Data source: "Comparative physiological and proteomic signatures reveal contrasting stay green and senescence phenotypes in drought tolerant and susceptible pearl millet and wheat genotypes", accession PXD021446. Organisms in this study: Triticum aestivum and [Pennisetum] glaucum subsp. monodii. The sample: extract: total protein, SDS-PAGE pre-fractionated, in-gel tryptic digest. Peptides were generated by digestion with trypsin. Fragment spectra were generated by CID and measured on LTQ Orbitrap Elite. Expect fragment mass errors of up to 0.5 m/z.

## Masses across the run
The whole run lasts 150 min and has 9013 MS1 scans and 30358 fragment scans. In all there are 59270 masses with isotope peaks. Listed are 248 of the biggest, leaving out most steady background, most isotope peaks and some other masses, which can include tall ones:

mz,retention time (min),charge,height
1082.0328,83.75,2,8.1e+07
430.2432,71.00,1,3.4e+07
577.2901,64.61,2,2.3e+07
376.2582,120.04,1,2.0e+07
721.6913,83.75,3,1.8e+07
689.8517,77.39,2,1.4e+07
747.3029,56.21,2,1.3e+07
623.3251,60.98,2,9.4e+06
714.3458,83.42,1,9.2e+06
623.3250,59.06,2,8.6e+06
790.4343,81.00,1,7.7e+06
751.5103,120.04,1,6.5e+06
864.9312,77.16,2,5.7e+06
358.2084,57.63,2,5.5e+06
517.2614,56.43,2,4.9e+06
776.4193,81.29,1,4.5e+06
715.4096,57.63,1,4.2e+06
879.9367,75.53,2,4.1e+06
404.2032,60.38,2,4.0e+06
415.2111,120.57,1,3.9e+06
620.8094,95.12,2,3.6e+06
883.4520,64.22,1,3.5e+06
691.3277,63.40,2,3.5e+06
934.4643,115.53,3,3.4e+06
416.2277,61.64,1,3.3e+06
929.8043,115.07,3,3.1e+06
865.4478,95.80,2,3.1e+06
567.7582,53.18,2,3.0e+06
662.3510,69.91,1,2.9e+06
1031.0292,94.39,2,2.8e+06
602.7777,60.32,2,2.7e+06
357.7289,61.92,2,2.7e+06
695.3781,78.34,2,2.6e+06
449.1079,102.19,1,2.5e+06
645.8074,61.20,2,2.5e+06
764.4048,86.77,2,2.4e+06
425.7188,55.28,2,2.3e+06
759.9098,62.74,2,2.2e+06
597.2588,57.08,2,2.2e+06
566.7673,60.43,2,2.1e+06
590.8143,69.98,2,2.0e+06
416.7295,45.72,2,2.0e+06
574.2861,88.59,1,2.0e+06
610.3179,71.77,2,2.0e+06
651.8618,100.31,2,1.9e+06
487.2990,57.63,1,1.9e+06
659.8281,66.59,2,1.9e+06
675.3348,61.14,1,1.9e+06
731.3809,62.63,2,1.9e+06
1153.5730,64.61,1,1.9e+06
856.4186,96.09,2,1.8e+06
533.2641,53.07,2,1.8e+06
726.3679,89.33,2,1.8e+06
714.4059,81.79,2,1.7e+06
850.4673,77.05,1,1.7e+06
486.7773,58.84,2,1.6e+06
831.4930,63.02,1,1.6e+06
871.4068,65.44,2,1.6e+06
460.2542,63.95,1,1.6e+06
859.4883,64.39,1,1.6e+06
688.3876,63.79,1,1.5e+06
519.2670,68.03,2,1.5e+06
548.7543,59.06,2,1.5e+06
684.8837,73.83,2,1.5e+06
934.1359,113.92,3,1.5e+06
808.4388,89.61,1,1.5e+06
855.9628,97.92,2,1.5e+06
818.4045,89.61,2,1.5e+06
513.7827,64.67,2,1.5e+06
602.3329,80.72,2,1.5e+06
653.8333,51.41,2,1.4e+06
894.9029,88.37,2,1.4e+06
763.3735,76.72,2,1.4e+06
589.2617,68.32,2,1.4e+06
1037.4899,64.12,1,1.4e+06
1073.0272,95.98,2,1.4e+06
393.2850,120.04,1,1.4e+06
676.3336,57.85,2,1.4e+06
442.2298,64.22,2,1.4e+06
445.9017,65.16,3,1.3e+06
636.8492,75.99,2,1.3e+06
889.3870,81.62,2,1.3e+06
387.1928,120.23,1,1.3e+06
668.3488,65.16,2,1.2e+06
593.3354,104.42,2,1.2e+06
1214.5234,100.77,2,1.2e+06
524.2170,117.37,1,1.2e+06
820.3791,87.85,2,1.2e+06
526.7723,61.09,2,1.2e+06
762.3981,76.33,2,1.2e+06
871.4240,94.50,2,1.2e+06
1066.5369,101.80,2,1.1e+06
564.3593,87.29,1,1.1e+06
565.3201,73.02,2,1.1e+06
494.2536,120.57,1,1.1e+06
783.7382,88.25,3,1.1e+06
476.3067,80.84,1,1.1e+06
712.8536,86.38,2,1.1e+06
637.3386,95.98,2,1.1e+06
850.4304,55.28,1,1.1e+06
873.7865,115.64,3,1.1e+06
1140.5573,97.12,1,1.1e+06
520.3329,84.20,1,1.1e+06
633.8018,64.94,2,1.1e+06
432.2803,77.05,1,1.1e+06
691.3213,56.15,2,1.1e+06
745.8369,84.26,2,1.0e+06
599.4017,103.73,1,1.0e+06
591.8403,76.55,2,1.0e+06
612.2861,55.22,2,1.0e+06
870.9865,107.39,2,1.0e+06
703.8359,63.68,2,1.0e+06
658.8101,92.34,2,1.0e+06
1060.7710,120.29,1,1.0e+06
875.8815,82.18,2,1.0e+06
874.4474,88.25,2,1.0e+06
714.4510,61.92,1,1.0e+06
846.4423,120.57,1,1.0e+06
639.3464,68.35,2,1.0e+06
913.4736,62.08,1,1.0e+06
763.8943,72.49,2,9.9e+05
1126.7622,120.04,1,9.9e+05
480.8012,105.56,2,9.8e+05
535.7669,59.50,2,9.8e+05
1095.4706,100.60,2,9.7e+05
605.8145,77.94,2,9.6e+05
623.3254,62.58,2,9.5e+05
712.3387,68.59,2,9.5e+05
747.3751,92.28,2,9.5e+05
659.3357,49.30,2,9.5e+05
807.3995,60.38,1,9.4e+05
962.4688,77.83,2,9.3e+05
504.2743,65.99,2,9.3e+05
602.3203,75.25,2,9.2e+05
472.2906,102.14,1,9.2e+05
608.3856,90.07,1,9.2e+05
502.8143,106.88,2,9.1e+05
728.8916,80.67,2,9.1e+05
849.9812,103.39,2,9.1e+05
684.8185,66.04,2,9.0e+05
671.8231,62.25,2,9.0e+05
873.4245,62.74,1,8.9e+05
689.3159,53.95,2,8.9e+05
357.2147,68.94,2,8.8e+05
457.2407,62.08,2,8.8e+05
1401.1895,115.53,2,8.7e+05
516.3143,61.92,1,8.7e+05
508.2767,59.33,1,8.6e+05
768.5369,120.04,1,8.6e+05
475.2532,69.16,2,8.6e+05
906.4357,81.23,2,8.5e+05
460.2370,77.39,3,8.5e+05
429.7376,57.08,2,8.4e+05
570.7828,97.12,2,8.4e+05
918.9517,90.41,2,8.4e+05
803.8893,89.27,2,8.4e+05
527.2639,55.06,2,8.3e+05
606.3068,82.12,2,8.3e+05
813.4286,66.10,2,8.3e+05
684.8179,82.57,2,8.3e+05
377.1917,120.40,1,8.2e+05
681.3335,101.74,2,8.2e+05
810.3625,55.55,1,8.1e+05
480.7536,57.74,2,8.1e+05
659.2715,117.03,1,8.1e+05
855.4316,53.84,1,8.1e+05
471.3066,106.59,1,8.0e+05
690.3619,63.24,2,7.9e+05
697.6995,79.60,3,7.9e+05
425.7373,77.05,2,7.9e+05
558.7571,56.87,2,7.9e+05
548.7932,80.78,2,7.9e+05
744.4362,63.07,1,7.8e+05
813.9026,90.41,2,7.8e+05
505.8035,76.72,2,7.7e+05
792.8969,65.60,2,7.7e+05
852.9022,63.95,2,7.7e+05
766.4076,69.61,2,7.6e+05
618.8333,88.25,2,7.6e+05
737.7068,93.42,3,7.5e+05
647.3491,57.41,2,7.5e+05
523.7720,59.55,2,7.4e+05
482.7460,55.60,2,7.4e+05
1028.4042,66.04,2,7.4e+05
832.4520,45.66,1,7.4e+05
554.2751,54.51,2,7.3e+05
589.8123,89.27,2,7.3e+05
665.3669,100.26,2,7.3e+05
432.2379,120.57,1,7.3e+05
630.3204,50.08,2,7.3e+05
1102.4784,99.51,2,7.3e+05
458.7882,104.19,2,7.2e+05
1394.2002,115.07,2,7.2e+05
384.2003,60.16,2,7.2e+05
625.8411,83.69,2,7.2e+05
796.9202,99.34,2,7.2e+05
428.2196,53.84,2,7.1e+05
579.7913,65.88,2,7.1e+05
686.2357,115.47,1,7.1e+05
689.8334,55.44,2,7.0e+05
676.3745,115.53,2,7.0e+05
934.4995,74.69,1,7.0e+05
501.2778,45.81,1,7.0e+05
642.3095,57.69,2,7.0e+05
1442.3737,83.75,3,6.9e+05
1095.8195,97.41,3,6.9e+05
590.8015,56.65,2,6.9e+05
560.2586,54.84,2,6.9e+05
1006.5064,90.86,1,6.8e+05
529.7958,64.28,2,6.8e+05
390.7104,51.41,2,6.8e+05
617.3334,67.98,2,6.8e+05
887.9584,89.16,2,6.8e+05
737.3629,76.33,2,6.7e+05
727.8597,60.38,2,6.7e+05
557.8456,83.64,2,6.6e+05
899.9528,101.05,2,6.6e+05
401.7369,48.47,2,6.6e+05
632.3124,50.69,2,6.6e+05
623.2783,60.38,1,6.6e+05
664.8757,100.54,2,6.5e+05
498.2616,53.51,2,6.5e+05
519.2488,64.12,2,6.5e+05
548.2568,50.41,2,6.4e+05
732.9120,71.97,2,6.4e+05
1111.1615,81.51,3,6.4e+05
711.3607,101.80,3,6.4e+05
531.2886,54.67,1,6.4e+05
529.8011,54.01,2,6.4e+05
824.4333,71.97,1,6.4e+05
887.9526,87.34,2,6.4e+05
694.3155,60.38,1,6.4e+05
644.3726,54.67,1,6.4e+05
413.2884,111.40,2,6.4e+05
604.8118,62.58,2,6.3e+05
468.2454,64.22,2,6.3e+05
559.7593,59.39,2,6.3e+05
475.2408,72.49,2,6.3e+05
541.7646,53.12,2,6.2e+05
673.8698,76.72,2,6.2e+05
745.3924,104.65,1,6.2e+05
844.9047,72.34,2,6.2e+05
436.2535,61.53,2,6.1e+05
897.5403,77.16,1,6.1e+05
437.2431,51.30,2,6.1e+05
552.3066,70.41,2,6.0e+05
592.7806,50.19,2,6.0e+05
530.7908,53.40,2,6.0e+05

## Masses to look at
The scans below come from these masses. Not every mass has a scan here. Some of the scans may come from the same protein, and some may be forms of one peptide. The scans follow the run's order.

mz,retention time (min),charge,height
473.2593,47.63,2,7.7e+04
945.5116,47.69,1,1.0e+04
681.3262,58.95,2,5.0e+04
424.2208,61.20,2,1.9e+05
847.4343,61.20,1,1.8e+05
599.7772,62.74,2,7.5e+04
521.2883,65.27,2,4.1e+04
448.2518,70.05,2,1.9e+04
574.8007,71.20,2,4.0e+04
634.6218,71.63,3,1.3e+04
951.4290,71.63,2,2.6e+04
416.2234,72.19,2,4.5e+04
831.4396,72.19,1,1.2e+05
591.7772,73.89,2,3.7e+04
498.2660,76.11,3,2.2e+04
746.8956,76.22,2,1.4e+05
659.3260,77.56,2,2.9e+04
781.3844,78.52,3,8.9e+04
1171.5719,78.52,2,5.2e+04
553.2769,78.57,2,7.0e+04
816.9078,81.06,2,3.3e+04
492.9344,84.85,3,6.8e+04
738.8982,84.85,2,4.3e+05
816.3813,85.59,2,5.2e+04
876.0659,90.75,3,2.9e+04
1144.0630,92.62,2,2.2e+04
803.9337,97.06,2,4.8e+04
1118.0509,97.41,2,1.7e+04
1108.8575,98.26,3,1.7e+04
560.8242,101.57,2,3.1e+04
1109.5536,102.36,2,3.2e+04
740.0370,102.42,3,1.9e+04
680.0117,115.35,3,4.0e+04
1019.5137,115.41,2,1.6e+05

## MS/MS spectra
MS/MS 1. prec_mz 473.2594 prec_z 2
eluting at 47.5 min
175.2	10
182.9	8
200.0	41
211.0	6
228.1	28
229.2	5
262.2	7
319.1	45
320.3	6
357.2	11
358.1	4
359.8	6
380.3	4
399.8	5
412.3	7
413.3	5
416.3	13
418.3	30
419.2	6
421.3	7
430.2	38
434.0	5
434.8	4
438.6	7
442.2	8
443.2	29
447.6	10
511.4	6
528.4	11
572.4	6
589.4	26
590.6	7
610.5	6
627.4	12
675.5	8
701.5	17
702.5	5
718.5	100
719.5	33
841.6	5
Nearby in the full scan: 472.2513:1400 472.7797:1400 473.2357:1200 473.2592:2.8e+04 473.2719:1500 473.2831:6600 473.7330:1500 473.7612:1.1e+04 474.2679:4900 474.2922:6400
Identified fragments:
175.2 → y1 +R
262.2 → y2 +S
319.1 → y3 +G
418.3 → y4 +V
589.4 → y5 +K[+43.0058]
718.5 → y6 +E
359.8 → y6(2+)
416.3 → y7(2+) +I
228.1 → b2 +NI
357.2 → b3 +E
528.4 → b4 +K[+43.0058]
627.4 → b5 +V
572.4 → y5-17
701.5 → y6-17
211.0 → b2-17
610.5 → b5-17
200.0 → a2
419.2 → y4 M+1
590.6 → y5 M+1
702.5 → y6-17 M+1
719.5 → y6 M+1
Assignment: NIEK[+43.0058]VGSR, probability 0.90
Source protein: Peptidyl-prolyl cis-trans isomerase (LOC123131889, Q93W25, Triticum aestivum)

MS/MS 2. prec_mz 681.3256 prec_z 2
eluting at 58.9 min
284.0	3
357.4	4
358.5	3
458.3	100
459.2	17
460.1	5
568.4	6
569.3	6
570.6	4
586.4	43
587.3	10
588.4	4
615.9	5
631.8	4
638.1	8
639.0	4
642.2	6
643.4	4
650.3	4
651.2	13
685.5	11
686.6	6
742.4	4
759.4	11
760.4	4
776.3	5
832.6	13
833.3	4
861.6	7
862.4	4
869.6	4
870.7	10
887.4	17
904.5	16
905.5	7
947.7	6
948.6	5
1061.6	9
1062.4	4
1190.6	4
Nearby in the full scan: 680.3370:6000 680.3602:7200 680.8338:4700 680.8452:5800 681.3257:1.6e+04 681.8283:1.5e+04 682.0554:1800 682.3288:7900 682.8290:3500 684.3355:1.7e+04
Identified fragments:
458.3 → y4
586.4 → y5 +Q
685.5 → y6 +V
832.6 → y7 +F
1061.6 → y9 +ND
1190.6 → y10 +E
776.3 → b6
904.5 → b7 +Q
568.4 → y5-18
759.4 → b6-17
887.4 → b7-17
459.2 → y4 M+1
587.3 → y5 M+1
686.6 → y6 M+1
760.4 → b6-17 M+1
905.5 → b7 M+1
Assignment: K[+43.0058]ENDFVQPGER, probability 0.75 / [+43.0058]-KENDFVQPGER, probability 0.15
These differ only in where the modification sits.
Source protein: Catalase (CAT3, A0A3B6QCE4, Triticum aestivum)

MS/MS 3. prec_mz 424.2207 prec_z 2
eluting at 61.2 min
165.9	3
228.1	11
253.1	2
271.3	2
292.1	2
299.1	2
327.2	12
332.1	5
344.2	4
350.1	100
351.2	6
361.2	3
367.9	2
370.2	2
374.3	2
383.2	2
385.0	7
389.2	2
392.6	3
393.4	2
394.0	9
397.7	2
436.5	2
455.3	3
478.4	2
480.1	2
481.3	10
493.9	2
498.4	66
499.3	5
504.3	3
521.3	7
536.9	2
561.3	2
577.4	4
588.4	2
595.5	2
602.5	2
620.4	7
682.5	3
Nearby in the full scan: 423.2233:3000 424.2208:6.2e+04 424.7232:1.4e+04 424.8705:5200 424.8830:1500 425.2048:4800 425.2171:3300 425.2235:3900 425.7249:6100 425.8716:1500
Identified fragments:
165.9 → y1 +M[+15.9949]
253.1 → y2 +S
350.1 → y3 +P
521.3 → y4 +K[+43.0058]
620.4 → y5 +V
228.1 → b2 +LN
327.2 → b3 +V
498.4 → b4 +K[+43.0058]
682.5 → b6 +PS
332.1 → y3-18
504.3 → y4-17
481.3 → b4-17
577.4 → b5-18
351.2 → y3 M+1
499.3 → b4 M+1
Assignment: LNVK[+43.0058]PSM[+15.9949], probability 0.90
Source protein: Catalase (CAT3, A0A3B6QCE4, Triticum aestivum)

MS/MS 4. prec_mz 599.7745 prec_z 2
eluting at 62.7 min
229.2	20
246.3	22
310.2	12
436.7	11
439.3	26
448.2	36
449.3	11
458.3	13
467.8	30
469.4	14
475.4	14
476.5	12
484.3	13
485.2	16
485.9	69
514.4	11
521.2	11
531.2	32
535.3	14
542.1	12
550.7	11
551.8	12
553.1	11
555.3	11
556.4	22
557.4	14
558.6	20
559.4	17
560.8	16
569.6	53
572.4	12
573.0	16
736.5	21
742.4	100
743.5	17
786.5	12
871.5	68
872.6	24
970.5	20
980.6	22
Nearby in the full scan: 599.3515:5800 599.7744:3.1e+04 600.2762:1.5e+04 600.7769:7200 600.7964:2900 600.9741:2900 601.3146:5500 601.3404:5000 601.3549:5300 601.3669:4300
Identified fragments:
246.3 → y2 +AR
448.2 → y4 +SD
742.4 → y6 +FM[+15.9949]
871.5 → y7 +E
970.5 → y8 +V
485.9 → y8(2+)
535.3 → y9(2+) +V
229.2 → b2 +EV
310.2 → b3-18
439.3 → b4-18
449.3 → y4 M+1
743.5 → y6 M+1
872.6 → y7 M+1
Assignment: EVVEFM[+15.9949]SDAR, probability 0.99
Source protein: C2 domain-containing protein (A0A3B6AWE8, Triticum aestivum)

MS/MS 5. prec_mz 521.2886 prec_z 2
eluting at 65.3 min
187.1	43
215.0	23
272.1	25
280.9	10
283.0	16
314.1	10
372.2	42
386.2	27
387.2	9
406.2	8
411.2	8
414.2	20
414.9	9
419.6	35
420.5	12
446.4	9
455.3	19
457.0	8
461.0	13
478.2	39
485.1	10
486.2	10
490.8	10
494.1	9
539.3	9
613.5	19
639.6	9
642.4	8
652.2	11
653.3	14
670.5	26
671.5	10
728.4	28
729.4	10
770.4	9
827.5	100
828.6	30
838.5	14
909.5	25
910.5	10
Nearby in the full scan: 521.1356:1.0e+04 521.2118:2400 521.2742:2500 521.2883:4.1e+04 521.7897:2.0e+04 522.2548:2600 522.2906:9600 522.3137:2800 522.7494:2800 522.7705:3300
Identified fragments:
272.1 → y2 +PR
386.2 → y3 +N
613.5 → y5 +NL
728.4 → y6 +D
827.5 → y7 +V
414.2 → y7(2+)
215.0 → b2 +TI
314.1 → b3 +V
770.4 → b7
411.2 → b4-18
187.1 → a2
387.2 → y3 M+1
729.4 → y6 M+1
828.6 → y7 M+1
Assignment: TIVDNLNPR, probability 0.99
Source protein: C2 domain-containing protein (A0A3B6AWE8, Triticum aestivum)

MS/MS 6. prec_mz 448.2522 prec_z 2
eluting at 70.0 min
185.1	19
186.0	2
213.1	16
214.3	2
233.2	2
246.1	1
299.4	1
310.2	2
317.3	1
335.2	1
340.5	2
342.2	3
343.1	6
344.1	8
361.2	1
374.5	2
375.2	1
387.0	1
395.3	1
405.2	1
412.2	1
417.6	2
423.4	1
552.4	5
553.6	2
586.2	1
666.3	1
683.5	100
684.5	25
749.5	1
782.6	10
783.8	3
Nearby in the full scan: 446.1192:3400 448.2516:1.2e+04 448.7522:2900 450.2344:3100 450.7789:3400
Identified fragments:
310.2 → y2 +YK
552.4 → y4 +EL
683.5 → y5 +M
342.2 → y5(2+)
782.6 → y6 +V
213.1 → b2 +IV
344.1 → b3 +M
185.1 → a2
684.5 → y5 M+1
Assignment: IVMELYK, probability 0.95
Source protein: Peptidyl-prolyl cis-trans isomerase (LOC123131889, Q93W25, Triticum aestivum)

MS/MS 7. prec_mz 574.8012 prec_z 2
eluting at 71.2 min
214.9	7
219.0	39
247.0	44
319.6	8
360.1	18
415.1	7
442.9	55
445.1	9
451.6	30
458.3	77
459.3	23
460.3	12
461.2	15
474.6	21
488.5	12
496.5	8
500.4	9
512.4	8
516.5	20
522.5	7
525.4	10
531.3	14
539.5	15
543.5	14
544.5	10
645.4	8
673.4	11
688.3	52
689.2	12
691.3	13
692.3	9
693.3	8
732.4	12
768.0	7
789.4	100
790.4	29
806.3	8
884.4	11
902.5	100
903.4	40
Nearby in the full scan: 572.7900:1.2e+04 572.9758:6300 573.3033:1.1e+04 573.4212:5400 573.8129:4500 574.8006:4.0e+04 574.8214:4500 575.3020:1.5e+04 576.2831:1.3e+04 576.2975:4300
Identified fragments:
458.3 → y4
688.3 → y6 +DD
789.4 → y7 +T
902.5 → y8 +L
451.6 → y8(2+)
525.4 → y9(2+) +F
247.0 → b2 +VF
360.1 → b3 +L
461.2 → b4 +T
691.3 → b6 +DD
884.4 → y8-18
442.9 → y8-18(2+)
673.4 → b6-18
459.3 → y4 M+1
689.2 → y6 M+1
790.4 → y7 M+1
903.4 → y8 M+1
Assignment: VFLTDDPSVR, probability 0.99
Source protein: C2 domain-containing protein (A0A3B6AWE8, Triticum aestivum)

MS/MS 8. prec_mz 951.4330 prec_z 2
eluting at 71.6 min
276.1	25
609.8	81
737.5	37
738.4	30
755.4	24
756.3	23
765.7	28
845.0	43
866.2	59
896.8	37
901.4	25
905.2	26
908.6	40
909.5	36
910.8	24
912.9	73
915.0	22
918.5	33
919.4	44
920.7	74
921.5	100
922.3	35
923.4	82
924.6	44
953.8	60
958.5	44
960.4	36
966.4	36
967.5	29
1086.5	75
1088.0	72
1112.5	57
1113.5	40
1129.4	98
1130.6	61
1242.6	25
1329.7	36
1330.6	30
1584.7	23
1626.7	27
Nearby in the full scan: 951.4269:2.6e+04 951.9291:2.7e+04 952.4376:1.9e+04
Identified fragments:
276.1 → y2 +EK
966.4 → y8
1129.4 → y9 +Y
1242.6 → y10 +I
1329.7 → y11 +S
866.2 → y16(2+)
1626.7 → b16
755.4 → b9-18
1330.6 → y11 M+1
Assignment: GNGTGGESIYGEK[+43.0058]FADEK, probability 0.25
Source protein: Peptidyl-prolyl cis-trans isomerase (LOC123131889, Q93W25, Triticum aestivum), if the peptide is right

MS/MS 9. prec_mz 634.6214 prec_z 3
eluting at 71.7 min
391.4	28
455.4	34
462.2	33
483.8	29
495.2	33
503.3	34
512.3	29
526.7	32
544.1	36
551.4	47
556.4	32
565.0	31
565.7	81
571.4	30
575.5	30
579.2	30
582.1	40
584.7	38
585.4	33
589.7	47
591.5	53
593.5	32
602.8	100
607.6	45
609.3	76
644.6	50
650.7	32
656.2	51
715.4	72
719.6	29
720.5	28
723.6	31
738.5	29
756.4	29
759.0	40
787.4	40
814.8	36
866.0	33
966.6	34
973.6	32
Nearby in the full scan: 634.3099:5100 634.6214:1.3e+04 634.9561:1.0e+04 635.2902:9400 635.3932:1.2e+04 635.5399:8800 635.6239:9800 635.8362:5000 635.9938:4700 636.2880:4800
Identified fragments:
391.4 → y3 +DEK
462.2 → y4 +A
609.3 → y5 +F
966.6 → y8 +GEK[+43.0058]
483.8 → y8(2+)
565.7 → y9(2+) +Y
866.0 → y16(2+)
756.4 → b15(2+)
Assignment: GNGTGGESIYGEK[+43.0058]FADEK, probability 0.35
Source protein: Peptidyl-prolyl cis-trans isomerase (LOC123131889, Q93W25, Triticum aestivum), if the peptide is right

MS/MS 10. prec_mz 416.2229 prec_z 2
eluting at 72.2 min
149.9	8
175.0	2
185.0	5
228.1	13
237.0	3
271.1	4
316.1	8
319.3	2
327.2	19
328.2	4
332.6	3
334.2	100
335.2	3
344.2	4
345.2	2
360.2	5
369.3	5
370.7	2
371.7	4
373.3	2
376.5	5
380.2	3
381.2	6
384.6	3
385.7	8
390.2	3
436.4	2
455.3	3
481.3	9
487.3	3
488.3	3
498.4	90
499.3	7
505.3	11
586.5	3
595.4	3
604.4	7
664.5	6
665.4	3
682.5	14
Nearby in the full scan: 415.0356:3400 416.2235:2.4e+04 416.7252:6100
Relative to scan 3, the neutral mass is about 16.00 Da lighter. Shared peaks include that scan's b2, b3, b4 and b6. Shifted by that mass: scan 3's y2 to 237.0, y3 to 334.2, y4 to 505.3, y5 to 604.4.
Identified fragments:
237.0 → y2 +SM
334.2 → y3 +P
505.3 → y4 +K[+43.0058]
604.4 → y5 +V
228.1 → b2 +LN
327.2 → b3 +V
498.4 → b4 +K[+43.0058]
595.4 → b5 +P
682.5 → b6 +S
316.1 → y3-18
487.3 → y4-18
481.3 → b4-17
664.5 → b6-18
499.3 → b4 M+1
Assignment: LNVK[+43.0058]PSM, probability 0.90
Source protein: Catalase (CAT3, A0A3B6QCE4, Triticum aestivum)

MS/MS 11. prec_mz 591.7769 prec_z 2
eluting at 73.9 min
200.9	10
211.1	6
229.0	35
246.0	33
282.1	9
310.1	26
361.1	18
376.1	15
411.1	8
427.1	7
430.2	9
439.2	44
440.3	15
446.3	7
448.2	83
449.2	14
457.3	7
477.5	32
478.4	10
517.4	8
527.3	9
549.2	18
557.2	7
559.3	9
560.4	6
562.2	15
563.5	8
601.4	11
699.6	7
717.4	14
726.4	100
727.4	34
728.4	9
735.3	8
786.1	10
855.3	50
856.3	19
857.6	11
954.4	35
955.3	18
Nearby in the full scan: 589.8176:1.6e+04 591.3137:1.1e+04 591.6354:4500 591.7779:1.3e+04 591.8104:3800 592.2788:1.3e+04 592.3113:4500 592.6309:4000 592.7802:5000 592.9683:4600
Compared with scan 4, the neutral mass is about 16.00 Da lighter. Recurring here: scan 4's b2, y2 and y4. Moved by the same mass, divided by the ion's charge: scan 4's y6 to 726.4, y7 to 855.3, y8 to 954.4, y8(2+) to 477.5, y9(2+) to 527.3.
Identified fragments:
246.0 → y2 +AR
361.1 → y3 +D
448.2 → y4 +S
726.4 → y6 +FM
855.3 → y7 +E
954.4 → y8 +V
477.5 → y8(2+)
527.3 → y9(2+) +V
229.0 → b2 +EV
457.3 → b4 +VE
735.3 → b6 +FM
430.2 → y4-18
562.2 → y5-17
211.1 → b2-18
310.1 → b3-18
439.2 → b4-18
200.9 → a2
440.3 → b4-18 M+1
449.2 → y4 M+1
727.4 → y6 M+1
856.3 → y7 M+1
955.3 → y8 M+1
Assignment: EVVEFMSDAR, probability 0.99
Source protein: C2 domain-containing protein (A0A3B6AWE8, Triticum aestivum)

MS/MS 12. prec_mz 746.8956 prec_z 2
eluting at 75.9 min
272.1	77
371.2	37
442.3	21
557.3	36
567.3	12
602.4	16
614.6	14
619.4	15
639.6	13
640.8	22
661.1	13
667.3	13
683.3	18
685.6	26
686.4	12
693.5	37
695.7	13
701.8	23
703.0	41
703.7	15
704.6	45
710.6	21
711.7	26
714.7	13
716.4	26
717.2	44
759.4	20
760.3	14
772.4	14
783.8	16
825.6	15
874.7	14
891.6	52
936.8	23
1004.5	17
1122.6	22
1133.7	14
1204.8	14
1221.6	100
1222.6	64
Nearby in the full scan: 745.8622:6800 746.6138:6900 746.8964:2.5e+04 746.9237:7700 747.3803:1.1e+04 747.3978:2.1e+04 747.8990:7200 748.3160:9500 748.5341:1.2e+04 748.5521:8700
Identified fragments:
272.1 → y2 +PR
371.2 → y3 +V
442.3 → y4 +A
557.3 → y5 +D
891.6 → y7 +YK[+43.0058]
1004.5 → y8 +L
1133.7 → y9 +E
567.3 → y9(2+)
640.8 → y10(2+) +M[+15.9949]
602.4 → b5
1122.6 → b9
1221.6 → b10 +V
1222.6 → b10 M+1
Assignment: IVM[+15.9949]ELYK[+43.0058]DAVPR, probability 0.85
Source protein: Peptidyl-prolyl cis-trans isomerase (LOC123131889, Q93W25, Triticum aestivum)

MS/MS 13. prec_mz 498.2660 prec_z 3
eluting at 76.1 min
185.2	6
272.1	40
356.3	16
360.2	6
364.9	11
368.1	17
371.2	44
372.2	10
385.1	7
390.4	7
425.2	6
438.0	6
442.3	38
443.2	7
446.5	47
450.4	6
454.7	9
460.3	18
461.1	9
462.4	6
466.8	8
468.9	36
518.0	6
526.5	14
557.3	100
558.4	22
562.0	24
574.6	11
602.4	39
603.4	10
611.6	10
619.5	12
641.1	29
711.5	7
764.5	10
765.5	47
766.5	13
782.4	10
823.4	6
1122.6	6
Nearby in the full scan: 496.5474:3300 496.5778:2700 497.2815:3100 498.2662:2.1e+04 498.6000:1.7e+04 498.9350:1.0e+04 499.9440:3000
Same neutral mass as scan 12, in a different charge state and at about the same time. The peaks in common include that scan's b5, b9, y2, y3, y4, y5 and y10(2+).
Identified fragments:
272.1 → y2 +PR
371.2 → y3 +V
442.3 → y4 +A
557.3 → y5 +D
364.9 → y6(2+) +K[+43.0058]
446.5 → y7(2+) +Y
641.1 → y10(2+) +M[+15.9949]EL
360.2 → b3 +IVM[+15.9949]
602.4 → b5 +EL
765.5 → b6 +Y
468.9 → b7(2+) +K[+43.0058]
526.5 → b8(2+) +D
1122.6 → b9 +A
562.0 → b9(2+)
611.6 → b10(2+) +V
425.2 → y4-17
185.2 → a2
372.2 → y3 M+1
443.2 → y4 M+1
558.4 → y5 M+1
603.4 → b5 M+1
766.5 → b6 M+1
Assignment: IVM[+15.9949]ELYK[+43.0058]DAVPR, probability 0.90
Source protein: Peptidyl-prolyl cis-trans isomerase (LOC123131889, Q93W25, Triticum aestivum)

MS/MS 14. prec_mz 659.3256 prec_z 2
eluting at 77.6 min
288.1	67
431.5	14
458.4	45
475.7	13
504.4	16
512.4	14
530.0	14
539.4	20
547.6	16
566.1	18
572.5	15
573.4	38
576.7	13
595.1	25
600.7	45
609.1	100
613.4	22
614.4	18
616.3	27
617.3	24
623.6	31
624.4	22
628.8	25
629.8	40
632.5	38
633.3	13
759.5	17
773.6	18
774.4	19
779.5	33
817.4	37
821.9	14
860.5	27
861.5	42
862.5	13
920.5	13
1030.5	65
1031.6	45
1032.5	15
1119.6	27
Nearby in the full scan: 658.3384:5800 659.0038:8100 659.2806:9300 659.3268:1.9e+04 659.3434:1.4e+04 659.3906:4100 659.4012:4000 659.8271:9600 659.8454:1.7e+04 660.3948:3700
Identified fragments:
458.4 → y4
573.4 → y5 +D
759.5 → y6 +W
860.5 → y7 +T
1119.6 → y10 +GSD
609.1 → y11(2+) +P
Assignment: TPGSDTWDLAVR, probability 0.99
Source protein: FAD-dependent oxidoreductase domain-containing protein 1 (CFC21_072538, A0A9R1HJF0, Triticum aestivum)

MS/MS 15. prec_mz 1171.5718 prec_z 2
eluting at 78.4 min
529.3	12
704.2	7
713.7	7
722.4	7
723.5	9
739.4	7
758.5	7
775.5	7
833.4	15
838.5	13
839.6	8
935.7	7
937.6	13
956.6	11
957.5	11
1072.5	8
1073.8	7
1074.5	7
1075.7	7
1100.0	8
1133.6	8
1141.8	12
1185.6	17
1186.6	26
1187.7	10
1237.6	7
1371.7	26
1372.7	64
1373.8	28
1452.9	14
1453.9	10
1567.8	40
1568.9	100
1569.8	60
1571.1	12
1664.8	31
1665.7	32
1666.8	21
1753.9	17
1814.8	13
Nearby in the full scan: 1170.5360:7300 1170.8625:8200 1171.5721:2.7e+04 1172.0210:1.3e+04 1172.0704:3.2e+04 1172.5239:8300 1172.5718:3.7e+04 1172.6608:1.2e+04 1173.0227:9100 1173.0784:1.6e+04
Identified fragments:
529.3 → y5
956.6 → y9
1185.6 → y11 +ND
1371.7 → y12 +W
1567.8 → y14 +PV
758.5 → b8-17
Assignment: TTTTNAGQPVWNDNEALTVGPR, probability 0.90
Source protein: Catalase (CAT3, A0A3B6QCE4, Triticum aestivum)

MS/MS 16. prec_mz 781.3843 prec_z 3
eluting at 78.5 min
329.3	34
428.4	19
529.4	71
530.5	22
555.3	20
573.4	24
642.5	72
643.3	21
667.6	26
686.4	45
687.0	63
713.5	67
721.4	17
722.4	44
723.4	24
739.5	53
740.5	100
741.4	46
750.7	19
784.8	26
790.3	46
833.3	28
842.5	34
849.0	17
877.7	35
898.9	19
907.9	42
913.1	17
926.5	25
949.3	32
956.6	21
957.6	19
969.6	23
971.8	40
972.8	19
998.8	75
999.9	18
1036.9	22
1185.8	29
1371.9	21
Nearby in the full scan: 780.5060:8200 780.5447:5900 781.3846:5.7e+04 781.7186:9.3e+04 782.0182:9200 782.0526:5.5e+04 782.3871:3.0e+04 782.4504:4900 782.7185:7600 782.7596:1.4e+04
Identified fragments:
329.3 → y3 +GPR
428.4 → y4 +V
529.4 → y5 +T
642.5 → y6 +L
713.5 → y7 +A
842.5 → y8 +E
956.6 → y9 +N
686.4 → y12(2+) +WND
784.8 → y14(2+) +PV
969.6 → y18(2+)
573.4 → b6-17
949.3 → b18-18(2+)
998.8 → b19-18(2+)
530.5 → y5 M+1
643.3 → y6 M+1
Assignment: TTTTNAGQPVWNDNEALTVGPR, probability 0.99
Source protein: Catalase (CAT3, A0A3B6QCE4, Triticum aestivum)

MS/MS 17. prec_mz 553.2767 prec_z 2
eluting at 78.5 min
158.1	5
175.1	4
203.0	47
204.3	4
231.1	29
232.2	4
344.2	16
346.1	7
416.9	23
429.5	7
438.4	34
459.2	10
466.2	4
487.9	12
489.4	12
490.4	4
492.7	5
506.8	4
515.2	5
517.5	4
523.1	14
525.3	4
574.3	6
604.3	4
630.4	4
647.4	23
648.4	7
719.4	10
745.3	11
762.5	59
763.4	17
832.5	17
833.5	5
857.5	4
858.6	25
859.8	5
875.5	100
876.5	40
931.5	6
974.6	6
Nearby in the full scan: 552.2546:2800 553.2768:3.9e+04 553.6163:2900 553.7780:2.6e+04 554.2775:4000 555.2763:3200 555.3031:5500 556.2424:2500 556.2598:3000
Identified fragments:
175.1 → y1 +R
346.1 → y2 +K[+43.0058]
647.4 → y4 +DW
762.5 → y5 +D
875.5 → y6 +L
438.4 → y6(2+)
974.6 → y7 +V
487.9 → y7(2+)
231.1 → b2 +MV
344.2 → b3 +L
459.2 → b4 +D
574.3 → b5 +D
931.5 → b7 +WK[+43.0058]
158.1 → y1-17
515.2 → y3-17
630.4 → y4-17
745.3 → y5-17
857.5 → y6-18
858.6 → y6-17
203.0 → a2
648.4 → y4 M+1
763.4 → y5 M+1
876.5 → y6 M+1
Assignment: MVLDDWK[+43.0058]R, probability 0.90
Source protein: Elongation factor 1-gamma 2 (CFC21_110084, A0A9R1MMB9, Triticum aestivum)

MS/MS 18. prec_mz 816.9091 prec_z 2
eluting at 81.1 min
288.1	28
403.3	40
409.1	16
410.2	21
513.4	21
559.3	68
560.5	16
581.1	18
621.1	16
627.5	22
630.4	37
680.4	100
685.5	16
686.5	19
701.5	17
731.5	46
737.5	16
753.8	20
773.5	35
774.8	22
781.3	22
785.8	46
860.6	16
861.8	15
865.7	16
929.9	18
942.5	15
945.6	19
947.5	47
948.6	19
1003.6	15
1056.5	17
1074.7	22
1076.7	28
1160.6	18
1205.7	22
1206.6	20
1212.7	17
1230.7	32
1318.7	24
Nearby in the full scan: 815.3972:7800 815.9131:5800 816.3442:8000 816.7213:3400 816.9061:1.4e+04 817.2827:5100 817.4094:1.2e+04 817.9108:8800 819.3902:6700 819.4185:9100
Identified fragments:
403.3 → y3 +DLR
559.3 → y5 +GV
630.4 → y6 +A
731.5 → y7 +T
860.6 → y8 +E
947.5 → y9 +S
1076.7 → y10 +E
1205.7 → y11 +E
1318.7 → y12 +L
686.5 → b6
773.5 → b7 +S
1003.6 → b9 +ET
1074.7 → b10 +A
1230.7 → b12 +GV
1056.5 → b10-18
1212.7 → b12-18
560.5 → y5 M+1
948.6 → y9 M+1
1206.6 → y11 M+1
Assignment: SNILEESETAGVDLR, probability 0.99
Source protein: Aminotransferase-like plant mobile domain-containing protein (CFC21_109792, A0A9R1MM34, Triticum aestivum)

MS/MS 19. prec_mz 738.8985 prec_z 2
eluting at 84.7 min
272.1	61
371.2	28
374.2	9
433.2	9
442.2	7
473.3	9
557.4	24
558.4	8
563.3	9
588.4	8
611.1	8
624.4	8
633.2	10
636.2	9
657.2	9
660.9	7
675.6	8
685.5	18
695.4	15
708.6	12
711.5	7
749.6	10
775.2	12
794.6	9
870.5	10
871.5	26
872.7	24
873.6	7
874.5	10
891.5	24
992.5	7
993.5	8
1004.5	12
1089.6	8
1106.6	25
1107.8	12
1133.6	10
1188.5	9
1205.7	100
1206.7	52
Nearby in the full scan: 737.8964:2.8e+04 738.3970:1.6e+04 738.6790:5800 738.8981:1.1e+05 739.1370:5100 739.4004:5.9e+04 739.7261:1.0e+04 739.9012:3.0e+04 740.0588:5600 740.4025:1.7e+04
Compared with scan 13, this peptide measures about 15.99 Da lighter. Recurring here: scan 13's y2, y3, y4 and y5. Moved by the same mass: scan 13's b9 to 1106.6.
Identified fragments:
272.1 → y2 +PR
371.2 → y3 +V
442.2 → y4 +A
557.4 → y5 +D
891.5 → y7 +YK[+43.0058]
1004.5 → y8 +L
1133.6 → y9 +E
473.3 → b4
1106.6 → b9
1205.7 → b10 +V
711.5 → y6-17
874.5 → y7-17
1089.6 → b9-17
1188.5 → b10-17
1206.7 → b10 M+1
Assignment: IVMELYK[+43.0058]DAVPR, probability 0.90
Source protein: Peptidyl-prolyl cis-trans isomerase (LOC123131889, Q93W25, Triticum aestivum)

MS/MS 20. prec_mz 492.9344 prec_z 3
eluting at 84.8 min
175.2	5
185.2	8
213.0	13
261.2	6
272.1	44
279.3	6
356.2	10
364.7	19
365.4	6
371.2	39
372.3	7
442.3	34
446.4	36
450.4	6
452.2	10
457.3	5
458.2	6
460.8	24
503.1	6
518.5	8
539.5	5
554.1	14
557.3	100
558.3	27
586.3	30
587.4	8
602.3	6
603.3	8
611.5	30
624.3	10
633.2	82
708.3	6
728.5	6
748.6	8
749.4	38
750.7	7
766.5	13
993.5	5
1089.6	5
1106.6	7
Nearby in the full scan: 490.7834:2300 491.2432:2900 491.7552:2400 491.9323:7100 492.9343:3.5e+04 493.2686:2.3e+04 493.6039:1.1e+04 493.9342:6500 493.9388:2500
The same neutral mass as scan 19, in a different charge state and at about the same time. The peaks in common include scan 19's b9, y2, y3, y4 and y5.
Identified fragments:
175.2 → y1 +R
272.1 → y2 +P
371.2 → y3 +V
442.3 → y4 +A
557.3 → y5 +D
279.3 → y5(2+)
728.5 → y6 +K[+43.0058]
364.7 → y6(2+)
446.4 → y7(2+) +Y
633.2 → y10(2+) +MEL
213.0 → b2 +IV
586.3 → b5 +MEL
749.4 → b6 +Y
460.8 → b7(2+) +K[+43.0058]
518.5 → b8(2+) +D
1106.6 → b9 +A
554.1 → b9(2+)
603.3 → b10(2+) +V
1089.6 → b9-17
185.2 → a2
452.2 → b7-17(2+) or b7-18(2+)
624.3 → y10-17(2+) or y10-18(2+)
372.3 → y3 M+1
558.3 → y5 M+1
587.4 → b5 M+1
Assignment: IVMELYK[+43.0058]DAVPR, probability 0.90
Source protein: Peptidyl-prolyl cis-trans isomerase (LOC123131889, Q93W25, Triticum aestivum)

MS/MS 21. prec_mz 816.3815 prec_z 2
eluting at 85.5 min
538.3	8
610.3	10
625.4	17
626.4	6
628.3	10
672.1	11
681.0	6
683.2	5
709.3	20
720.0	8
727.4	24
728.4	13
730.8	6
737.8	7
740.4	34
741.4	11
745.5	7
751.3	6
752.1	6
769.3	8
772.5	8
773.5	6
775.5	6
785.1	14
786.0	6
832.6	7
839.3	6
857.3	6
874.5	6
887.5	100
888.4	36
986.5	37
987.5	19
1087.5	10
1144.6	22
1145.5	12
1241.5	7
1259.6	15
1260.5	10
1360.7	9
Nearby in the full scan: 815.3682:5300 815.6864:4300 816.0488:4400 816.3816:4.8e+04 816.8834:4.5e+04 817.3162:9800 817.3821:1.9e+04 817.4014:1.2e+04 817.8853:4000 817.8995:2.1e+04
Identified fragments:
538.3 → y4
625.4 → y5 +S
740.4 → y6 +D
887.5 → y7 +F
986.5 → y8 +V
1087.5 → y9 +T
1144.6 → y10 +G
1259.6 → y11 +D
1360.7 → y12 +T
681.0 → y12(2+)
745.5 → b8
1241.5 → y11-18
628.3 → b7-18
727.4 → b8-18
874.5 → b9-18
626.4 → y5 M+1
728.4 → b8-18 M+1
741.4 → y6 M+1
888.4 → y7 M+1
987.5 → y8 M+1
1145.5 → y10 M+1
1260.5 → y11 M+1
Assignment: GTLTDGTVFDSSFER, probability 0.99
Source protein: peptidylprolyl isomerase (CFC21_072357, A0A9R1HI38, Triticum aestivum)

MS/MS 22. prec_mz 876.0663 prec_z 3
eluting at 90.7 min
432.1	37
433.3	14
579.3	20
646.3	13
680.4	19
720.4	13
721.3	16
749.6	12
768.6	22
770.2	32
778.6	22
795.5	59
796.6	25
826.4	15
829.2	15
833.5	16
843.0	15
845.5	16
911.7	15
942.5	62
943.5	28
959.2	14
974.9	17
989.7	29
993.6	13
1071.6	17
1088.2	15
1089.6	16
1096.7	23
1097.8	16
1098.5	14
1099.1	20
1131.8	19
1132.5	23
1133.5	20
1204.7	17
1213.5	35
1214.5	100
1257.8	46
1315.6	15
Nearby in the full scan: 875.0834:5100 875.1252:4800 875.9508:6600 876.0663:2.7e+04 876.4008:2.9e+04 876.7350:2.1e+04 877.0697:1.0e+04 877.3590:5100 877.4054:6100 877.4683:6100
Identified fragments:
432.1 → y4
579.3 → y5 +F
680.4 → y6 +T
795.5 → y7 +D
942.5 → y8 +F
1071.6 → y9 +E
1315.6 → y11 +DE
989.7 → y17(2+)
1096.7 → y19(2+) +DV
1213.5 → y21(2+) +YA
720.4 → b7
778.6 → b14(2+)
843.0 → b15(2+) +E
1098.5 → b19(2+)
1204.7 → y21-18(2+)
433.3 → y4 M+1
796.6 → y7 M+1
943.5 → y8 M+1
Assignment: ISYADVAHPDELDEEFDTFPTSK, probability 0.99
Source protein: C2 domain-containing protein (A0A3B6AWE8, Triticum aestivum)

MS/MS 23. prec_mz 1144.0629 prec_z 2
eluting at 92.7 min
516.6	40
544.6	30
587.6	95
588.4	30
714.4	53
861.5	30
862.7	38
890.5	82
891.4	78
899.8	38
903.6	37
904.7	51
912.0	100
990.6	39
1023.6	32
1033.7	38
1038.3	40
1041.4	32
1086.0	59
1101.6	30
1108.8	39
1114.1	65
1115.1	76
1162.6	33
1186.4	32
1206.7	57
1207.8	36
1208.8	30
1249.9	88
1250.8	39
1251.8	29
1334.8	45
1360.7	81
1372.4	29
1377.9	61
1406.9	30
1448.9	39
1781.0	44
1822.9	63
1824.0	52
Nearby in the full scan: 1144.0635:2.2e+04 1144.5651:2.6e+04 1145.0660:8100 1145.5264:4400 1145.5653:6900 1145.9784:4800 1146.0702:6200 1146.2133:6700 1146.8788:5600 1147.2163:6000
Identified fragments:
516.6 → y4
587.6 → y5 +A
904.7 → y8 +FGI
1033.7 → y9 +E
1162.6 → y10 +E
1249.9 → y11 +S
1377.9 → y12 +Q
1448.9 → y13 +A
1822.9 → y16 +PYN
544.6 → b5-18
588.4 → y5 M+1
1250.8 → y11 M+1
1824.0 → y16 M+1
Assignment: LGYMPYNAQSEEFGIAGLK[+43.0058]R, probability 0.25
Source protein: Elongation factor 1-gamma 2 (CFC21_110084, A0A9R1MMB9, Triticum aestivum), if the peptide is right

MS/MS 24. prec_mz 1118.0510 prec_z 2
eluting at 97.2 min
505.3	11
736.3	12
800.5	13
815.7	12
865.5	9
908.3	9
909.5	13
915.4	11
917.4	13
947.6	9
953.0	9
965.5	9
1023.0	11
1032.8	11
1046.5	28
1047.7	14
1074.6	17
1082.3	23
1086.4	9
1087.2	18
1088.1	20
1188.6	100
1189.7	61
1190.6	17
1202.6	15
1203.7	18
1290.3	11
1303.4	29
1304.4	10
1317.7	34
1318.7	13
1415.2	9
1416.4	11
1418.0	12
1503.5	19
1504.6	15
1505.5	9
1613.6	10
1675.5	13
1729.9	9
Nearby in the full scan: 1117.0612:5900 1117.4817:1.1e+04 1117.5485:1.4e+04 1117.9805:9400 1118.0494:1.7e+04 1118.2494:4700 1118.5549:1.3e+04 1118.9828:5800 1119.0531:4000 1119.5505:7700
Identified fragments:
1188.6 → y11
1317.7 → y12 +E
917.4 → b8
1046.5 → b9 +E
1074.6 → y10-17
1047.7 → b9 M+1
1189.7 → y11 M+1
1318.7 → y12 M+1
Assignment: VEAM[+15.9949]IEDLEPFEGQALLDAK at M+1, probability 0.90
Source protein: Elongation factor 1-gamma 2 (CFC21_110084, A0A9R1MMB9, Triticum aestivum)

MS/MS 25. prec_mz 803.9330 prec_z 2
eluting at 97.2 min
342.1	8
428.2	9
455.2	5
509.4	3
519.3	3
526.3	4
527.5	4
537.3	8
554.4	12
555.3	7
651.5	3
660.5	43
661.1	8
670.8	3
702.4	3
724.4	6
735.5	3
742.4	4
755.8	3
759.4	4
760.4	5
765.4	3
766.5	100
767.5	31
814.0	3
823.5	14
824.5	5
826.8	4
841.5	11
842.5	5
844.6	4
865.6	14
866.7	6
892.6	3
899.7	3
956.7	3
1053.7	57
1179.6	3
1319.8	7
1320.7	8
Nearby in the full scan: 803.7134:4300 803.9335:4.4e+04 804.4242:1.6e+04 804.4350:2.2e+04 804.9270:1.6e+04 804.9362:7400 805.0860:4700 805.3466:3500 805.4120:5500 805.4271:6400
Identified fragments:
428.2 → y4
766.5 → y7 +PLQ
865.6 → y8 +V
1319.8 → y12
660.5 → y12(2+)
742.4 → b6
841.5 → b7 +V
1179.6 → b10 +PLQ
724.4 → b6-18
823.5 → b7-18
767.5 → y7 M+1
842.5 → b7 M+1
866.7 → y8 M+1
Assignment: TWPEDLVPLQPVGR, probability 0.90
Source protein: Catalase (CAT3, A0A3B6QCE4, Triticum aestivum)

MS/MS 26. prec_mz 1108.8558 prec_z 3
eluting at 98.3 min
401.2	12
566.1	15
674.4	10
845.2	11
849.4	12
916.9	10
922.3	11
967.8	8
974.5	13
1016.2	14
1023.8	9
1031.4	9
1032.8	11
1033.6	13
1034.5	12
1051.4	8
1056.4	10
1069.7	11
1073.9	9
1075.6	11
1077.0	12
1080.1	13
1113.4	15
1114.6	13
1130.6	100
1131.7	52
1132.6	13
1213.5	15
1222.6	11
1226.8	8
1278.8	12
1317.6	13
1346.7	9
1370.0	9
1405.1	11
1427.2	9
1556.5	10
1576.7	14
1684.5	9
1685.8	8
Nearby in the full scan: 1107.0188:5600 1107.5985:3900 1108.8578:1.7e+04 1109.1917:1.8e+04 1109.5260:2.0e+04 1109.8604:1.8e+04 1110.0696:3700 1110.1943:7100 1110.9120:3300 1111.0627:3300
Identified fragments:
401.2 → y3 +LIR
674.4 → y6 +SAD
1033.6 → y9 +TSK[+43.0058]
1130.6 → y10 +P
566.1 → y10(2+)
916.9 → b16(2+)
1370.0 → b24(2+)
1405.1 → b25(2+) +A
1051.4 → b10-18
1131.7 → y10 M+1
Assignment: ISYADVAHPDELDEEFDTFPTSK[+43.0058]SADLIR, probability 0.40
Source protein: C2 domain-containing protein (A0A3B6AWE8, Triticum aestivum), if the peptide is right

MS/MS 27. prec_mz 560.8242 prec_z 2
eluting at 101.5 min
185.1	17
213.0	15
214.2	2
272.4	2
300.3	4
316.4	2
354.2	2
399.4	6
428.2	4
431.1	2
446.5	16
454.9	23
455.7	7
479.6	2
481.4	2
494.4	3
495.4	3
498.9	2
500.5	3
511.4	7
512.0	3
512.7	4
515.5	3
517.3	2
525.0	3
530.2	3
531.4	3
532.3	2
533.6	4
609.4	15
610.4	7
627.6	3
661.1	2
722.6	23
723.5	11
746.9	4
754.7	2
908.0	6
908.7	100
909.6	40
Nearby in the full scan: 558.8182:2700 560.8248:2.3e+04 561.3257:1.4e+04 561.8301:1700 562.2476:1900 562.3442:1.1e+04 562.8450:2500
Identified fragments:
609.4 → y5
722.6 → y6 +I
908.7 → y7 +W
454.9 → y7(2+)
511.4 → y8(2+) +I
213.0 → b2 +VI
399.4 → b3 +W
627.6 → b5 +ID
185.1 → a2
610.4 → y5 M+1
723.5 → y6 M+1
909.6 → y7 M+1
Assignment: VIWIDFLSK, probability 0.99
Source protein: Catalase (CAT3, A0A3B6QCE4, Triticum aestivum)

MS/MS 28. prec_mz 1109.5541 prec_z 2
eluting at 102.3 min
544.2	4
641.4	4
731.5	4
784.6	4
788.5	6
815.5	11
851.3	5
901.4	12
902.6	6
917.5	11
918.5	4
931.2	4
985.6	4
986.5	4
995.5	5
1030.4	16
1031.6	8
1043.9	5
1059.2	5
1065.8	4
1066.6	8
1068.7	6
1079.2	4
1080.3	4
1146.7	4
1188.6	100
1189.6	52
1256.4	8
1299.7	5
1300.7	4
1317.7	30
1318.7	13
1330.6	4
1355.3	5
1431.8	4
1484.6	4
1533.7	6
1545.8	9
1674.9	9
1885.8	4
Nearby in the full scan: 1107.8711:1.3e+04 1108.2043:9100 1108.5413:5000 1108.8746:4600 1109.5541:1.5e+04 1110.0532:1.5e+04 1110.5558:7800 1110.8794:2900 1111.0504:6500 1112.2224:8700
Identified fragments:
815.5 → y8
1188.6 → y11 +PFE
1317.7 → y12 +E
1545.8 → y14 +DL
1674.9 → y15 +E
995.5 → y18(2+) +AMI
544.2 → b5
788.5 → b7 +ED
901.4 → b8 +L
1030.4 → b9 +E
1299.7 → y12-18
986.5 → y18-18(2+)
1189.6 → y11 M+1
1318.7 → y12 M+1
Assignment: VEAMIEDLEPFEGQALLDAK, probability 0.90
Source protein: Elongation factor 1-gamma 2 (CFC21_110084, A0A9R1MMB9, Triticum aestivum)

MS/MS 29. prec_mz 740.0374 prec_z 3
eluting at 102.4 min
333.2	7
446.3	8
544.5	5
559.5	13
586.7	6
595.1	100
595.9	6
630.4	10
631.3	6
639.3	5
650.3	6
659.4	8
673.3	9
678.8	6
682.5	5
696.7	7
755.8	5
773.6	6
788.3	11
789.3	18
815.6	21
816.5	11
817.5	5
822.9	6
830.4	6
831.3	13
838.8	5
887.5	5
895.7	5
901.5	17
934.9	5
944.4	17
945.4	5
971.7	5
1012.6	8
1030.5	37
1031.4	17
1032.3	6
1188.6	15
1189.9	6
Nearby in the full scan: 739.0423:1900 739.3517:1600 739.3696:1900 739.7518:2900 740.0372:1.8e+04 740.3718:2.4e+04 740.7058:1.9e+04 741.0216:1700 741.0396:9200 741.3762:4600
Same neutral mass as scan 28, in a different charge state and at about the same time. Shared peaks include that scan's b5, b7, b8, b9, y8 and y11.
Identified fragments:
333.2 → y3 +DAK
446.3 → y4 +L
559.5 → y5 +L
630.4 → y6 +A
815.6 → y8 +GQ
944.4 → y9 +E
1188.6 → y11 +PF
595.1 → y11(2+)
659.4 → y12(2+) +E
773.6 → y14(2+) +DL
544.5 → b5
673.3 → b6 +E
788.3 → b7 +D
901.5 → b8 +L
1030.5 → b9 +E
830.4 → b15(2+)
1012.6 → b9-18
816.5 → y8 M+1
945.4 → y9 M+1
1031.4 → b9 M+1
Assignment: VEAMIEDLEPFEGQALLDAK, probability 0.99
Source protein: Elongation factor 1-gamma 2 (CFC21_110084, A0A9R1MMB9, Triticum aestivum)

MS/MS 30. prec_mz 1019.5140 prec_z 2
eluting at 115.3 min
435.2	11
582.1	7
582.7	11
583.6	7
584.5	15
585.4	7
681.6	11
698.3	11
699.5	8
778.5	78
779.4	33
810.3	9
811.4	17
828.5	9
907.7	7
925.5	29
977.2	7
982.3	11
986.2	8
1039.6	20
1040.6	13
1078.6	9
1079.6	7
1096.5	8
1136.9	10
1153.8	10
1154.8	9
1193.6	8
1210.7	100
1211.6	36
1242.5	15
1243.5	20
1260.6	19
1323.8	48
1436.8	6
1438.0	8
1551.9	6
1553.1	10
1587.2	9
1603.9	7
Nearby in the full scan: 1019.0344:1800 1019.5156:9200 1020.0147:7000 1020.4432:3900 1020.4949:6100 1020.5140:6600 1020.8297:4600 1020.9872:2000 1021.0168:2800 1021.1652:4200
Identified fragments:
435.2 → y3 +FIR
681.6 → y5 +VF
778.5 → y6 +P
925.5 → y7 +F
1039.6 → y8 +N
1153.8 → y9 +N
1210.7 → y10 +G
1323.8 → y11 +L
1436.8 → y12 +L
1551.9 → y13 +D
828.5 → b7
1260.6 → b11
1603.9 → b14 +PVF
1193.6 → y10-17
698.3 → b6-17
810.3 → b7-18
811.4 → b7-17
1096.5 → b10-17
1243.5 → b11-17
779.4 → y6 M+1
1040.6 → y8 M+1
1154.8 → y9 M+1
1211.6 → y10 M+1
Assignment: EGNWDLLGNNFPVFFIR, probability 0.99
Source protein: Catalase (CAT3, A0A3B6QCE4, Triticum aestivum)

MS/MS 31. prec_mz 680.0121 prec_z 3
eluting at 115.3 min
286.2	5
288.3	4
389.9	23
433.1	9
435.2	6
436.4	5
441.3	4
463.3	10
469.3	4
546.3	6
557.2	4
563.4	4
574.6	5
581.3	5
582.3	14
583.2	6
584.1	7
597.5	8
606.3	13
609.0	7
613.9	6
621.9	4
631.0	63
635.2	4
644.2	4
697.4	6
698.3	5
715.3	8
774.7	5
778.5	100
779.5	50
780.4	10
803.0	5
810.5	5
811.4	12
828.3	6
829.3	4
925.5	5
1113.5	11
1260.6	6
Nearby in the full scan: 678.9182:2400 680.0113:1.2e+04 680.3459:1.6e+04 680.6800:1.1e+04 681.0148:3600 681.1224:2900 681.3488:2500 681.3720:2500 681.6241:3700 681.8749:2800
Same neutral mass as scan 30, in a different charge state and at about the same time. Shared peaks include scan 30's b7, b11, y3, y6 and y7.
Identified fragments:
288.3 → y2 +IR
435.2 → y3 +F
582.3 → y4 +F
778.5 → y6 +PV
389.9 → y6(2+)
925.5 → y7 +F
463.3 → y7(2+)
606.3 → y10(2+) +GNN
715.3 → b6
828.3 → b7 +L
1113.5 → b10 +GNN
557.2 → b10(2+)
1260.6 → b11 +F
631.0 → b11(2+)
811.4 → b7-17
621.9 → b11-18(2+)
583.2 → y4 M+1
779.5 → y6 M+1
829.3 → b7 M+1
Assignment: EGNWDLLGNNFPVFFIR, probability 0.90
Source protein: Catalase (CAT3, A0A3B6QCE4, Triticum aestivum)

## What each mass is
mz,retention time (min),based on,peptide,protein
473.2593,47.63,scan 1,NIEK[+43.0058]VGSR,Peptidyl-prolyl cis-trans isomerase (Q93W25)
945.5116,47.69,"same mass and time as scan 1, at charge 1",NIEK[+43.0058]VGSR,Peptidyl-prolyl cis-trans isomerase (Q93W25)
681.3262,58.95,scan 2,K[+43.0058]ENDFVQPGER (site uncertain),CAT3
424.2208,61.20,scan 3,LNVK[+43.0058]PSM[+15.9949],CAT3
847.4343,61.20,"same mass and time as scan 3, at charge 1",LNVK[+43.0058]PSM[+15.9949],CAT3
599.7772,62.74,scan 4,EVVEFM[+15.9949]SDAR,C2 domain-containing protein (A0A3B6AWE8)
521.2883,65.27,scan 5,TIVDNLNPR,C2 domain-containing protein (A0A3B6AWE8)
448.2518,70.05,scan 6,IVMELYK,Peptidyl-prolyl cis-trans isomerase (Q93W25)
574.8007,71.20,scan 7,VFLTDDPSVR,C2 domain-containing protein (A0A3B6AWE8)
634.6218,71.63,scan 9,GNGTGGESIYGEK[+43.0058]FADEK (only a guess),"Peptidyl-prolyl cis-trans isomerase (Q93W25), if the peptide is right"
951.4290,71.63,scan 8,GNGTGGESIYGEK[+43.0058]FADEK (only a guess),"Peptidyl-prolyl cis-trans isomerase (Q93W25), if the peptide is right"
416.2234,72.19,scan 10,LNVK[+43.0058]PSM,CAT3
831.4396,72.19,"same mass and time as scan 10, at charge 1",LNVK[+43.0058]PSM,CAT3
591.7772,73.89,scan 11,EVVEFMSDAR,C2 domain-containing protein (A0A3B6AWE8)
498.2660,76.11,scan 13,IVM[+15.9949]ELYK[+43.0058]DAVPR,Peptidyl-prolyl cis-trans isomerase (Q93W25)
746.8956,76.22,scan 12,IVM[+15.9949]ELYK[+43.0058]DAVPR,Peptidyl-prolyl cis-trans isomerase (Q93W25)
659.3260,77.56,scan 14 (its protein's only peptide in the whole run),TPGSDTWDLAVR,FAD-dependent oxidoreductase domain-containing protein 1 (A0A9R1HJF0) (rests on one peptide)
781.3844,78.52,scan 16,TTTTNAGQPVWNDNEALTVGPR,CAT3
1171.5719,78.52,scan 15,TTTTNAGQPVWNDNEALTVGPR,CAT3
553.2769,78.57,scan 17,MVLDDWK[+43.0058]R,Elongation factor 1-gamma 2 (A0A9R1MMB9)
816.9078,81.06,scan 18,SNILEESETAGVDLR,Aminotransferase-like plant mobile domain-containing protein (A0A9R1MM34)
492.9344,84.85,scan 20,IVMELYK[+43.0058]DAVPR,Peptidyl-prolyl cis-trans isomerase (Q93W25)
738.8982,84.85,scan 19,IVMELYK[+43.0058]DAVPR,Peptidyl-prolyl cis-trans isomerase (Q93W25)
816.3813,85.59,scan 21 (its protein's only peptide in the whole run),GTLTDGTVFDSSFER,peptidylprolyl isomerase (A0A9R1HI38) (rests on one peptide)
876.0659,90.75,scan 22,ISYADVAHPDELDEEFDTFPTSK,C2 domain-containing protein (A0A3B6AWE8)
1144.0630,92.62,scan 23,LGYMPYNAQSEEFGIAGLK[+43.0058]R (only a guess),"Elongation factor 1-gamma 2 (A0A9R1MMB9), if the peptide is right"
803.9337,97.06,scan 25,TWPEDLVPLQPVGR,CAT3
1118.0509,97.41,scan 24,VEAM[+15.9949]IEDLEPFEGQALLDAK at M+1,Elongation factor 1-gamma 2 (A0A9R1MMB9)
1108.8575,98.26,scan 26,ISYADVAHPDELDEEFDTFPTSK[+43.0058]SADLIR (only a guess),"C2 domain-containing protein (A0A3B6AWE8), if the peptide is right"
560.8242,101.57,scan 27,VIWIDFLSK,CAT3
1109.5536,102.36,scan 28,VEAMIEDLEPFEGQALLDAK,Elongation factor 1-gamma 2 (A0A9R1MMB9)
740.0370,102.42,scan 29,VEAMIEDLEPFEGQALLDAK,Elongation factor 1-gamma 2 (A0A9R1MMB9)
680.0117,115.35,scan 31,EGNWDLLGNNFPVFFIR,CAT3
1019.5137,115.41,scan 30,EGNWDLLGNNFPVFFIR,CAT3

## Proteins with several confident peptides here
- Scans 1, 6, 12, 13, 19 and 20: 3 peptides of Peptidyl-prolyl cis-trans isomerase (LOC123131889, Q93W25, Triticum aestivum). These scans cover residues 20-31 and 148-155 of its 171 residues. Scans 8 and 9 may belong here too.
- Scans 2, 3, 10, 15, 16, 25, 27, 30 and 31: 6 peptides of Catalase (CAT3, A0A3B6QCE4, Triticum aestivum). These scans cover residues 16-37, 130-146, 292-305, 426-436, 467-475 and 488-494 of its 494 residues.
- Scans 4, 5, 7, 11 and 22: 4 peptides of C2 domain-containing protein (A0A3B6AWE8, Triticum aestivum). These scans cover residues 165-174, 676-684, 838-847 and 936-958 of its 1062 residues. Scan 26 may belong here too.
- Scans 17, 24, 28 and 29: 2 peptides of Elongation factor 1-gamma 2 (CFC21_110084, A0A9R1MMB9, Triticum aestivum). These scans cover residues 265-272 and 391-410 of its 413 residues. Scan 23 may belong here too.